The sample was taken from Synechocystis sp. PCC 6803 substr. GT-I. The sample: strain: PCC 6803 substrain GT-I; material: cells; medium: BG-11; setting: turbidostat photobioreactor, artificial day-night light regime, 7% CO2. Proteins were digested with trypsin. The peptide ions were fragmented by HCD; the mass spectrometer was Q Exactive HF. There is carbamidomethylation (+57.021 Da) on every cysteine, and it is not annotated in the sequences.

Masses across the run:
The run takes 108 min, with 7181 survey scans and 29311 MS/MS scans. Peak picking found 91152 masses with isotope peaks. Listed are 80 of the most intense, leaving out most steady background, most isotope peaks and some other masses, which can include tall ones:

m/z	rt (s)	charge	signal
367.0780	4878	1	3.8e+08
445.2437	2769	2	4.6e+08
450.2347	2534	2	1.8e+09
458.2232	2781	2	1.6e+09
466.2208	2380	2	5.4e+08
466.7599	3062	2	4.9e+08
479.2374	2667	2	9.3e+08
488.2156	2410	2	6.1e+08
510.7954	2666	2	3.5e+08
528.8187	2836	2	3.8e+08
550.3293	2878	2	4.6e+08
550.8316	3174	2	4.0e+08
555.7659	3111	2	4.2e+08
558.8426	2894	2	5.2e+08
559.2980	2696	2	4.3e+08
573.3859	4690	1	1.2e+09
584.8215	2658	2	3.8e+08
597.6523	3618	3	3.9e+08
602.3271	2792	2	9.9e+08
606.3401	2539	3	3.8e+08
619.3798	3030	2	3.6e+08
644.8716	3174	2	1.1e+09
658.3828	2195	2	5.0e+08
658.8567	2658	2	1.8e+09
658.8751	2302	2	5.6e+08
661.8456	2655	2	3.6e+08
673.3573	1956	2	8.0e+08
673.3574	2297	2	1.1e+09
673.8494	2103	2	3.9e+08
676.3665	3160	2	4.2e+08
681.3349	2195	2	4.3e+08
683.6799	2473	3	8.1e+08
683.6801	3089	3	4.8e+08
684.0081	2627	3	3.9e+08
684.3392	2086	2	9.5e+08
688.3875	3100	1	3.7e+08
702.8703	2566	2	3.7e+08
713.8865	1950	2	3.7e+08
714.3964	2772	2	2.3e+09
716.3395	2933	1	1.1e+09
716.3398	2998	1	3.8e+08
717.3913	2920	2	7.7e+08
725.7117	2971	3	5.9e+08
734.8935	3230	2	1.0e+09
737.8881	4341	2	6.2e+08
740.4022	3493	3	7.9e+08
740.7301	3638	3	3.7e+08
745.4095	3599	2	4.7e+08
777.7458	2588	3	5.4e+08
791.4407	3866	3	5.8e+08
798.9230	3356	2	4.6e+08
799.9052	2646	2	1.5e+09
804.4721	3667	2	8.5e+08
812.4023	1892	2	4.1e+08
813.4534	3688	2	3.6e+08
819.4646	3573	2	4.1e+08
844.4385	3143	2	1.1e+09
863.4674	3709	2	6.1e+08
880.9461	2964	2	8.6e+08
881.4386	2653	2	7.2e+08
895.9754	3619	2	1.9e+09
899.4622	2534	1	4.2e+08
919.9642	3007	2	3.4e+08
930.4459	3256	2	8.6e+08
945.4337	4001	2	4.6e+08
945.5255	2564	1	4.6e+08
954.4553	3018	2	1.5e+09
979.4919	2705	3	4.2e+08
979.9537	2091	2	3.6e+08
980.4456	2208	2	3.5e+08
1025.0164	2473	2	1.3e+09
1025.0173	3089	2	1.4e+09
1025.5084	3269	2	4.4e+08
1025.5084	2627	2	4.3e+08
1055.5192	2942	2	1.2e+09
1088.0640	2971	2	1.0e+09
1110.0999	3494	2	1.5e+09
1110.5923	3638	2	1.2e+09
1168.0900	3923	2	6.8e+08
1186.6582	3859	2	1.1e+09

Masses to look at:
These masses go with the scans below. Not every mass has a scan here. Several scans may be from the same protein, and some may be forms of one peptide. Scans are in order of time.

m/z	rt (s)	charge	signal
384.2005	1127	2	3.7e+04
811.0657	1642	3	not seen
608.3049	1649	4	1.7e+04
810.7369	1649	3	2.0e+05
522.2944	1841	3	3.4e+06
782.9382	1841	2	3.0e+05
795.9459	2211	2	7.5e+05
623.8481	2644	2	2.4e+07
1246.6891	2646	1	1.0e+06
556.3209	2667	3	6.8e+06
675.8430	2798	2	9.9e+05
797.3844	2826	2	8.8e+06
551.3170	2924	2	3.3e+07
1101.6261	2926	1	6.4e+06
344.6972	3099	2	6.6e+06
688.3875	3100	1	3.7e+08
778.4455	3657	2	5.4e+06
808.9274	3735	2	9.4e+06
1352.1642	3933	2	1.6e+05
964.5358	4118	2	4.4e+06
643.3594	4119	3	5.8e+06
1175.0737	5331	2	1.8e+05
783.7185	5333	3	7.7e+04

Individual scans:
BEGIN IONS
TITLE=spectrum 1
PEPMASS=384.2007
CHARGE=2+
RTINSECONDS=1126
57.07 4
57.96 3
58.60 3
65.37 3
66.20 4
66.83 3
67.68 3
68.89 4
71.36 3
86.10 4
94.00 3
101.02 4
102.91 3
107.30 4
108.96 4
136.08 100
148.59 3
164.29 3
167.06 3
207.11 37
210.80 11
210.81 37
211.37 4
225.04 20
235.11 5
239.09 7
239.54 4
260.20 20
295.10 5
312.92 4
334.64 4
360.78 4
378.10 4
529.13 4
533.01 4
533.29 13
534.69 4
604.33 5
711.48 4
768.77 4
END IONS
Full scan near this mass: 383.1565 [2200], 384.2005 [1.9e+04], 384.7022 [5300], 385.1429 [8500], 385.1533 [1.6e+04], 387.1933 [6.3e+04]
ID: no peptide assigned

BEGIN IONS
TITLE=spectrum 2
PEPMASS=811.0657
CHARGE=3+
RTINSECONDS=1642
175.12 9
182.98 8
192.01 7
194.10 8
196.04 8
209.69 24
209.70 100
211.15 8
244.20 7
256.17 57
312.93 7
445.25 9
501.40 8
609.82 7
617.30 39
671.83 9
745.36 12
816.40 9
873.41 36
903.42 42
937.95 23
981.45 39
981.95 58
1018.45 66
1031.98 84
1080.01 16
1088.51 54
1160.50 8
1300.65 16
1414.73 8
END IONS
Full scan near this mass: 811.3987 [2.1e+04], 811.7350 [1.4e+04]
ID: AAILTSEGQRDSAIN(deam)SAQGDAQAR
Certainty: secure
Protein: Uncharacterized protein slr1128 (slr1128, P72655)
Labelled peaks:
y1 175.12
y4 445.25
y6 617.30
y7 745.36
y8 816.40
y9 903.42
y10 1018.45
y17++ 873.41
y18++ 937.95
y19++ 981.45
y20++ 1031.98
y21++ 1088.51
b3 256.17
b13 1300.65
y21-NH3++ 1080.01
y19++ M+1 981.95

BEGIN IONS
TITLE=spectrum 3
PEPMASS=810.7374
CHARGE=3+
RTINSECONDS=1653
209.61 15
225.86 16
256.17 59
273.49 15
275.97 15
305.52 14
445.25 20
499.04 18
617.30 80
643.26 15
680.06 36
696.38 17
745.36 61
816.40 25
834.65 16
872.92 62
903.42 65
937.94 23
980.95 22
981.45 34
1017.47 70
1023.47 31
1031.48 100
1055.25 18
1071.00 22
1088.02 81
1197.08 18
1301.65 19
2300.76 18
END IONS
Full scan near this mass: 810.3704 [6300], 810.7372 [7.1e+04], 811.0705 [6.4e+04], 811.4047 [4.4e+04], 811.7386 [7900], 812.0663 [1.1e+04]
Compared with scan 2, this peptide measures about 0.98 Da lighter. The peaks in common include that scan's b3, y4, y6, y7, y8 and y9. Shifted by that mass, divided by the ion's charge: that scan's y10 to 1017.47, y17++ to 872.92, y19++ to 980.95, y20++ to 1031.48, y21++ to 1088.02.
ID: AAILTSEGQRDSAINSAQGDAQAR
Certainty: probable
Protein: Uncharacterized protein slr1128 (slr1128, P72655)
Labelled peaks:
y4 445.25
y6 617.30
y7 745.36
y8 816.40
y9 903.42
y10 1017.47
y17++ 872.92
y19++ 980.95
y20++ 1031.48
y21++ 1088.02
b3 256.17
y19++ M+1 981.45

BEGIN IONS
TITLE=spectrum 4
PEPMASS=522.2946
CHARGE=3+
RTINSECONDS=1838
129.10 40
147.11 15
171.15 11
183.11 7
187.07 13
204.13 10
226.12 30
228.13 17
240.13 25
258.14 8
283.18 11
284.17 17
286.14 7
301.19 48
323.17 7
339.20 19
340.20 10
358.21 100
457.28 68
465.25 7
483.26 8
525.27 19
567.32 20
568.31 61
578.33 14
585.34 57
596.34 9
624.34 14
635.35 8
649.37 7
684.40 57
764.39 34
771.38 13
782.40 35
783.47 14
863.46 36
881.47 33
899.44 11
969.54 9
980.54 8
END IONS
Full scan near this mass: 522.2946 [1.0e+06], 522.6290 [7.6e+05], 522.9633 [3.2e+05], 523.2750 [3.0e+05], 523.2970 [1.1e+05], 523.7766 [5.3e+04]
ID: EKPQIGEVVQVGPGK
Certainty: secure
Protein: Co-chaperonin GroES (groES, Q05971)
Labelled peaks:
y1 147.11
y2 204.13
y3 301.19
y4 358.21
y5 457.28
y6 585.34
y7 684.40
y8 783.47
y10 969.54
b2 258.14
b4 483.26
b5 596.34
b7 782.40
b8 881.47
b9 980.54
y1-H2O 129.10
y3-H2O 283.18
y4-H2O 340.20
y6-NH3 568.31
b2-H2O 240.13
b4-H2O 465.25
b5-H2O 578.33
b6-H2O 635.35
b7-H2O 764.39
b8-H2O 863.46
b12-NH3++ 624.34
int GE 187.07
int PQ 226.12
int VQ 228.13
int GEV 286.14
int PQI 339.20
int PQIGE 525.27

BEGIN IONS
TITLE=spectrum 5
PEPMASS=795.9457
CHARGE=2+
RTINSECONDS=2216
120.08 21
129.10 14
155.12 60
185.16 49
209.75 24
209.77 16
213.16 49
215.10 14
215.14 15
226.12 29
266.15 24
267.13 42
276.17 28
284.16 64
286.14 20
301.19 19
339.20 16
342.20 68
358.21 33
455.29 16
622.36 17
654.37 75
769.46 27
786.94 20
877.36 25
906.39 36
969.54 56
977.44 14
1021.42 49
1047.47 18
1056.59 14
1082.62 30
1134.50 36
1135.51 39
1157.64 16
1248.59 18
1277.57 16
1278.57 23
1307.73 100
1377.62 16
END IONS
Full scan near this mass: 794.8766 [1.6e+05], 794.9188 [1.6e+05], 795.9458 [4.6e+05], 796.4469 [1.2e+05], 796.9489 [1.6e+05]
ID: (+26)-EKPQIGEVVQVGPGK
Certainty: outside chance
Protein: Co-chaperonin GroES (groES, Q05971), if the peptide is right
Labelled peaks:
y3 301.19
y4 358.21
y10 969.54
y11 1082.62
y13 1307.73
y13++ 654.37
b2 284.16
b5 622.36
y1-H2O 129.10
b2-H2O 266.15
b2-NH3 267.13
precursor-H2O++ 786.94
int GEV 286.14
int PQI 339.20

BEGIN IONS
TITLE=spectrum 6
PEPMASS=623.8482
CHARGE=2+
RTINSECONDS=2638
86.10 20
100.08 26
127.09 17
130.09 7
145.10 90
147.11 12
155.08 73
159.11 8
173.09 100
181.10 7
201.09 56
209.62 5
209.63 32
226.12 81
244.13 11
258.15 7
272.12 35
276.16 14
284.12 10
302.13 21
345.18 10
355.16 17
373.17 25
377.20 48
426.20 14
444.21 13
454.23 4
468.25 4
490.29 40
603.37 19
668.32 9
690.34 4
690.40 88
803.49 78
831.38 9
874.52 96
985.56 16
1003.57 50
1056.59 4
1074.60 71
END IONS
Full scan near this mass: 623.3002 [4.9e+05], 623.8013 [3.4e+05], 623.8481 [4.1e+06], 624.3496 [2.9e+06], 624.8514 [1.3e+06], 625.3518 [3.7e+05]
ID: ATAEALSILTEK
Certainty: secure
Protein: Uncharacterized protein slr1128 (slr1128, P72655)
Labelled peaks:
y1 147.11
y2 276.16
y3 377.20
y4 490.29
y5 603.37
y6 690.40
y7 803.49
y8 874.52
y9 1003.57
y10 1074.60
b2 173.09
b3 244.13
b4 373.17
b5 444.21
y1-NH3 130.09
y2-H2O 258.15
y9-H2O 985.56
y10-H2O 1056.59
b2-H2O 155.08
b3-H2O 226.12
b4-H2O 355.16
b5-H2O 426.20
a2 145.10
a4 345.18
int AE 201.09
int AEA 272.12
int TAE-H2O 284.12
int TAE 302.13
L/I immonium 86.10

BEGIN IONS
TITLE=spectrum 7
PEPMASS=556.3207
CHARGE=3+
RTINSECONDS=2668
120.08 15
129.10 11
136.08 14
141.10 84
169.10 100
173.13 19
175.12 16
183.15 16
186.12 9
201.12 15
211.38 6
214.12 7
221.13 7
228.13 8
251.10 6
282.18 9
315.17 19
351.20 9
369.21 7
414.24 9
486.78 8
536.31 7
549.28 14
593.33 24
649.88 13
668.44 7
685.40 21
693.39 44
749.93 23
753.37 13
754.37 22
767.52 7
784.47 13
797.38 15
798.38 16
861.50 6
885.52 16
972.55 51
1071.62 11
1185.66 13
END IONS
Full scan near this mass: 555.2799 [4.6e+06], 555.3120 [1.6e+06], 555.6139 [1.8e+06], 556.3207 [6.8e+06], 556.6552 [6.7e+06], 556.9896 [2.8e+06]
ID: (+26)-AAISINVSTVKPLGDR
Certainty: favoured
Protein: Co-chaperonin GroES (groES, Q05971), if the peptide is right
Labelled peaks:
y1 175.12
y6 685.40
y7 784.47
y8 885.52
y9 972.55
y9++ 486.78
y10 1071.62
y10++ 536.31
y11 1185.66
y11++ 593.33
y12++ 649.88
y13++ 693.39
y14++ 749.93
b2 169.10
b3 282.18
b4 369.21
b4-H2O 351.20
a2 141.10
int IS-CO 173.13
int NV-CO 186.12
int IS 201.12
int NV 214.12
int IN 228.13
int SIN 315.17
int SINV 414.24

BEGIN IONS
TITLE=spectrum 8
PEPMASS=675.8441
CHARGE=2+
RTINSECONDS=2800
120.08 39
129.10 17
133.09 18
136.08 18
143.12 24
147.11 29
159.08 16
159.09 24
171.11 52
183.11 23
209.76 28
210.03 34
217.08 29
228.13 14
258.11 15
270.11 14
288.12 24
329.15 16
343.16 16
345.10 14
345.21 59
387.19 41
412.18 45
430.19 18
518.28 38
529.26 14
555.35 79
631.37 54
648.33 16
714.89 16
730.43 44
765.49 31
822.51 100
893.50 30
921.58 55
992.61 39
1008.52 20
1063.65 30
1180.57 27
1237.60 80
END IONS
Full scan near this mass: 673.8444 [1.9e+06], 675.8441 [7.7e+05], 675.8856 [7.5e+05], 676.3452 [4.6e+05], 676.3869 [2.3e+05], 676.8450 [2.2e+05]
ID: LGGDDYVLLT(fo)EK
Certainty: probable
Protein: Co-chaperonin GroES (groES, Q05971)
Labelled peaks:
y1 147.11
y4 518.28
y5 631.37
y6 730.43
y7 893.50
y8 1008.52
y10 1180.57
y11 1237.60
b2 171.11
b3 228.13
b4 343.16
y1-H2O 129.10
y3-H2O 387.19
a2 143.12
int GGDD 345.10
Y immonium 136.08

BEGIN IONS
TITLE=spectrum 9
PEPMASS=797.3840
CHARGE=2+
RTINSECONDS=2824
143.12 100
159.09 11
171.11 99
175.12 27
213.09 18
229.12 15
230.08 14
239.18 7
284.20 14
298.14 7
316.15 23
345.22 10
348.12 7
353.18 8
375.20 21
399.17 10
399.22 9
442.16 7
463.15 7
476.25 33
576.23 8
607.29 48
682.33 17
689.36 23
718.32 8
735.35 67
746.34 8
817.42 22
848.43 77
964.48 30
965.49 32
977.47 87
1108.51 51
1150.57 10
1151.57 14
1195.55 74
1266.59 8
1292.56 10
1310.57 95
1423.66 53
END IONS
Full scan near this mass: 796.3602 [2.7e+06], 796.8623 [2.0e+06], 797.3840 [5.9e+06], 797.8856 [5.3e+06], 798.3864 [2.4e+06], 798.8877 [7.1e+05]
ID: AVLDSMELQMTAER
Certainty: secure
Protein: Uncharacterized protein slr1128 (slr1128, P72655)
Labelled peaks:
y1 175.12
y3 375.20
y4 476.25
y5 607.29
y6 735.35
y7 848.43
y8 977.47
y9 1108.51
y10 1195.55
y11 1310.57
y12 1423.66
b2 171.11
b3 284.20
b4 399.22
b7 746.34
y6-NH3 718.32
y11-H2O 1292.56
a2 143.12
int LD 229.12
int LDS-H2O 298.14
int LDS 316.15
int SME 348.12
int DSME 463.15
Probable co-eluting peptide: DNPDWFQGTADAVR [z=2] - b2 230.08, y3 345.22, b4 442.16, y7 689.36, y8 817.42, y9 964.48, y10 1150.57

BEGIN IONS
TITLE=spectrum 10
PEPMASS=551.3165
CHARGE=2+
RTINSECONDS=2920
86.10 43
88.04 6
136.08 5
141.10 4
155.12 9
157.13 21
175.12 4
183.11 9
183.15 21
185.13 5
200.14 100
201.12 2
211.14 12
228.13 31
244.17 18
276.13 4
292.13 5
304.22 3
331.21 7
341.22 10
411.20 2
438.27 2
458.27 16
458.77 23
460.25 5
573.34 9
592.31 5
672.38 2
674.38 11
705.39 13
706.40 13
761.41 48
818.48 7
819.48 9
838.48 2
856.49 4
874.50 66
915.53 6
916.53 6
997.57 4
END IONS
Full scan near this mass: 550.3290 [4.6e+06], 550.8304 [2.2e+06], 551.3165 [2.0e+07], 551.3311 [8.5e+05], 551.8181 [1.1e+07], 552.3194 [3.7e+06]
ID: NILSTLEGVR
Certainty: secure
Protein: Uncharacterized protein slr1128 (slr1128, P72655)
Labelled peaks:
y1 175.12
y3 331.21
y4 460.25
y5 573.34
y6 674.38
y7 761.41
y8 874.50
b2 228.13
b3 341.22
y8-H2O 856.49
a2 200.14
int LS-H2O 183.11
int LS 201.12
L/I immonium 86.10
Probable co-eluting peptide: ALPLLNYAPK [z=2] - b2 185.13, y2 244.17, y5 592.31, y6 705.39, y7 818.48, y8 915.53

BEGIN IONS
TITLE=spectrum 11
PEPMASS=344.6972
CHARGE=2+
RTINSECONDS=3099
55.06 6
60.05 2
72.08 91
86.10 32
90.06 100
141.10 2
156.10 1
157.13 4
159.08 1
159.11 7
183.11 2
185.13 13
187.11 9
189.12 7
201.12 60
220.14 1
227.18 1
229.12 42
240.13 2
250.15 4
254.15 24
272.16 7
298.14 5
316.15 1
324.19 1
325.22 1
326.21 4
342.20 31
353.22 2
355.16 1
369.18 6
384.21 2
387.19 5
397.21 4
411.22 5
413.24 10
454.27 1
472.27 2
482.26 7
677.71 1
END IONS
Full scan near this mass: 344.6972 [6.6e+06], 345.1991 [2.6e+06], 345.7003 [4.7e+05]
ID: DILASVA
Certainty: probable
Protein: Co-chaperonin GroES (groES, Q05971)
Labelled peaks:
y1 90.06
y2 189.12
b2 229.12
b3 342.20
b4 413.24
b3-H2O 324.19
b5-H2O 482.26
a2 201.12
int LA-CO 157.13
int AS 159.08
int SV-CO 159.11
int LA 185.13
int SV 187.11
int IL 227.18
int LAS-H2O 254.15
int LAS 272.16
S immonium 60.05
V immonium 72.08
L/I immonium 86.10

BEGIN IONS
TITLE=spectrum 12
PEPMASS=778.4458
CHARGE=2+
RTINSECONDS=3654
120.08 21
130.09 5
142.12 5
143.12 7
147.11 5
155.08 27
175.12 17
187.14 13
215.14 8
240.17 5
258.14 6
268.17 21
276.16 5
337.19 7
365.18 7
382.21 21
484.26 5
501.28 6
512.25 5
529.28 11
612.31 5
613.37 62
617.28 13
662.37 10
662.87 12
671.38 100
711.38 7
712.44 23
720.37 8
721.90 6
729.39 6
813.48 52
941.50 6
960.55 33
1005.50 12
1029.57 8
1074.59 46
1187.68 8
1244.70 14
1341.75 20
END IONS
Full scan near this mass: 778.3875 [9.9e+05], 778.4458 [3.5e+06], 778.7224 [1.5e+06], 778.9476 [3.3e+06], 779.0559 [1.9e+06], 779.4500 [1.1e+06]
ID: LTPGLNFTVPILDR
Certainty: secure
Protein: Uncharacterized protein slr1128 (slr1128, P72655)
Labelled peaks:
y1 175.12
y5 613.37
y6 712.44
y7 813.48
y8 960.55
y9 1074.59
y10 1187.68
y11 1244.70
y12 1341.75
y12++ 671.38
y13++ 721.90
b2 215.14
y12-H2O++ 662.37
y12-NH3++ 662.87
a2 187.14
int PG 155.08
int PGL 268.17
int PGLN 382.21
int PGLNF 529.28
F immonium 120.08

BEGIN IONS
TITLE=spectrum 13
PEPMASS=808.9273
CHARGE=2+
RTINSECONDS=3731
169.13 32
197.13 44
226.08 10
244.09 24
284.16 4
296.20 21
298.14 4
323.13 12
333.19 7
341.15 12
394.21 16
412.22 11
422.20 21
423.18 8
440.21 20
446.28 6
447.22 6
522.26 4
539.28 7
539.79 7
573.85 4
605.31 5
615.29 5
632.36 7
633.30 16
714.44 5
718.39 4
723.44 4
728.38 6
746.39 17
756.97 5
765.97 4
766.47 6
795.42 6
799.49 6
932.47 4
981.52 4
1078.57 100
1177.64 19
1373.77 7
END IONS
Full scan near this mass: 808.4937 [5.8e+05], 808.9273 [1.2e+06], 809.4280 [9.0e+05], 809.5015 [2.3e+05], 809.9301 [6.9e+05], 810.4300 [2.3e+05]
ID: ENPVVPSVYWIWK
Certainty: secure
Protein: NAD(P)H-quinone oxidoreductase subunit J (ndhJ, P19125)
Labelled peaks:
y2 333.19
y3 446.28
y4 632.36
y5 795.42
y7 981.52
y8 1078.57
y8++ 539.79
y9 1177.64
y11 1373.77
b2 244.09
b3 341.15
b4 440.21
b5 539.28
b2-H2O 226.08
b3-H2O 323.13
b4-H2O 422.20
b4-NH3 423.18
b5-NH3 522.26
a4 412.22
int PV-CO 169.13
int PV 197.13
int VPS 284.16
int PVV 296.20
int PSVY 447.22
int PSVYW 633.30
int PSVYWI 746.39

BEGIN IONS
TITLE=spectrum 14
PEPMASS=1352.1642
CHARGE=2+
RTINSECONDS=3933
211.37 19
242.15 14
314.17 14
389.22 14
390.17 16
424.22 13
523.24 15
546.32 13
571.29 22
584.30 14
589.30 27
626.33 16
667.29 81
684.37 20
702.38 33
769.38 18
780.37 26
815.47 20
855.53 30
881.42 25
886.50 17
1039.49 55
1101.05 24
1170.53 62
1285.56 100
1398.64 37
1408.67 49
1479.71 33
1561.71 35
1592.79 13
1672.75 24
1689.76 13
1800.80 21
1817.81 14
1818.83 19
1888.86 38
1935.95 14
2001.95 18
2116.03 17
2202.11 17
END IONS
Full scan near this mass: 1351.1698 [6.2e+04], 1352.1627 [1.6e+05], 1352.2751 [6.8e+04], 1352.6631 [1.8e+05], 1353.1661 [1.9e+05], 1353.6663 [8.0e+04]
ID: EALQFLLAQQYLN(deam)MGTTIGSSDSSK
Certainty: secure
Protein: Uncharacterized protein slr1128 (slr1128, P72655)
Labelled peaks:
y5 523.24
y7 667.29
y8 780.37
y9 881.42
y11 1039.49
y12 1170.53
y13 1285.56
y14 1398.64
y15 1561.71
y16 1689.76
y17 1817.81
y18 1888.86
y19 2001.95
b3 314.17
b5 589.30
b6 702.38
b7 815.47
b8 886.50
y16-NH3 1672.75
y17-NH3 1800.80
b4-H2O 424.22
b5-H2O 571.29
b6-H2O 684.37
int LQ 242.15
int LQF 389.22
y17 M+1 1818.83

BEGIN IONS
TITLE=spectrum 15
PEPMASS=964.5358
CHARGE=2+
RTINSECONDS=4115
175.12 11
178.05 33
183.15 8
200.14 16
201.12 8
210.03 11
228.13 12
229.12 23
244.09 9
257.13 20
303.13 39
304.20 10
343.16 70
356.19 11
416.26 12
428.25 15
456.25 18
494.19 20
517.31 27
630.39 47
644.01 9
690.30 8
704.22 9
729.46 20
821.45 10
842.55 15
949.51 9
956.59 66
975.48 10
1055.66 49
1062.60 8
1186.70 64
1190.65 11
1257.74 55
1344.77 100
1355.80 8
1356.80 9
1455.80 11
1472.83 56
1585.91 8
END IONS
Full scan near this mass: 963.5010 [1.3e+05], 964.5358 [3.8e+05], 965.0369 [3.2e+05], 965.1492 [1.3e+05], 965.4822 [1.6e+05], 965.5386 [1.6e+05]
ID: VENLQSAMVNLVLTQIR
Certainty: secure
Protein: Uncharacterized protein slr1128 (slr1128, P72655)
Labelled peaks:
y1 175.12
y3 416.26
y4 517.31
y5 630.39
y6 729.46
y7 842.55
y8 956.59
y9 1055.66
y10 1186.70
y11 1257.74
y12 1344.77
y13 1472.83
y14 1585.91
b2 229.12
b3 343.16
b4 456.25
y13-NH3 1455.80
a2 201.12
a4 428.25
int NL-CO 200.14
int NL 228.13
int EN 244.09
int NLQ 356.19

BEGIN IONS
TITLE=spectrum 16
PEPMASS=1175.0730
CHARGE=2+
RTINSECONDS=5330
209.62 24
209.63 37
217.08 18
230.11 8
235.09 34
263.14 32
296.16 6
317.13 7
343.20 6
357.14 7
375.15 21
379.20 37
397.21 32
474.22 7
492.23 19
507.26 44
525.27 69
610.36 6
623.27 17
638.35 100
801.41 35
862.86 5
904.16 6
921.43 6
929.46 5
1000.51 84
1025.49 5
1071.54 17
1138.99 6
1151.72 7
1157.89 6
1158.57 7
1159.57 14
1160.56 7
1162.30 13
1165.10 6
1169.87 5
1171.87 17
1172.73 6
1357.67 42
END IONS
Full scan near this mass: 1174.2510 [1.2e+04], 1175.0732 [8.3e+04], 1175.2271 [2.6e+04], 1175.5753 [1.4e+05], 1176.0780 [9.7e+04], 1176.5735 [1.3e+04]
ID: (pyro)-QALTQIYQAASQAALGQMVGTSE
Certainty: secure
Protein: Slr1429 protein (slr1429, P74538)
Labelled peaks:
y2 235.09
y5 492.23
y6 623.27
y9 921.43
b3 296.16
b4 397.21
b5 525.27
b6 638.35
b7 801.41
b9 1000.51
b10 1071.54
b13 1357.67
y2-H2O 217.08
y4-H2O 375.15
y5-H2O 474.22
b4-H2O 379.20
b5-H2O 507.26
a6 610.36
int TQ 230.11
int GQM 317.13
int LTQ 343.20

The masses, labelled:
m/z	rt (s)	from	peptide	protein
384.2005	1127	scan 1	unknown	-
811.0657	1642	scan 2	AAILTSEGQRDSAIN(deam)SAQGDAQAR	slr1128
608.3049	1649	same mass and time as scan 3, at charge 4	AAILTSEGQRDSAINSAQGDAQAR	slr1128
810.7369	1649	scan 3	AAILTSEGQRDSAINSAQGDAQAR	slr1128
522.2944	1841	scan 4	EKPQIGEVVQVGPGK	groES
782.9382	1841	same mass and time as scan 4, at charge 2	EKPQIGEVVQVGPGK	groES
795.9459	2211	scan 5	(+26)-EKPQIGEVVQVGPGK (only a guess)	groES, if the peptide is right
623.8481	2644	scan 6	ATAEALSILTEK	slr1128
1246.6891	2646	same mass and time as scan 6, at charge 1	ATAEALSILTEK	slr1128
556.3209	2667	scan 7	(+26)-AAISINVSTVKPLGDR (uncertain)	groES, if the peptide is right
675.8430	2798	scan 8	LGGDDYVLLT(fo)EK	groES
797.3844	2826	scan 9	AVLDSMELQMTAER	slr1128
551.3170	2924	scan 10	NILSTLEGVR	slr1128
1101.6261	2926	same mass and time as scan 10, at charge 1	NILSTLEGVR	slr1128
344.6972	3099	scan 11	DILASVA	groES
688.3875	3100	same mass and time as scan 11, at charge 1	DILASVA	groES
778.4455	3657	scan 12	LTPGLNFTVPILDR	slr1128
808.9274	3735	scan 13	ENPVVPSVYWIWK	ndhJ
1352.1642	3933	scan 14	EALQFLLAQQYLN(deam)MGTTIGSSDSSK	slr1128
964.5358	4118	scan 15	VENLQSAMVNLVLTQIR	slr1128
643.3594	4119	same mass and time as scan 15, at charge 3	VENLQSAMVNLVLTQIR	slr1128
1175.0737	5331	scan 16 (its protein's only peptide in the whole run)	(pyro)-QALTQIYQAASQAALGQMVGTSE	Slr1429 protein (P74538) (rests on one peptide)
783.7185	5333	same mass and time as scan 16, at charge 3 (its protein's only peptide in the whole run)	(pyro)-QALTQIYQAASQAALGQMVGTSE	Slr1429 protein (P74538) (rests on one peptide)

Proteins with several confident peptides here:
- Scans 2, 3, 6, 9, 10, 12, 14 and 15: 7 peptides of Uncharacterized protein slr1128 (slr1128, P72655). These scans cover residues 41-54, 101-117, 167-180, 184-207, 235-246, 255-279 and 287-296 of its 321 residues.
- Scans 4, 8 and 11: 3 peptides of Co-chaperonin GroES (groES, Q05971). These scans cover residues 41-55 and 85-103 of its 103 residues. Scans 5 and 7 may belong here too.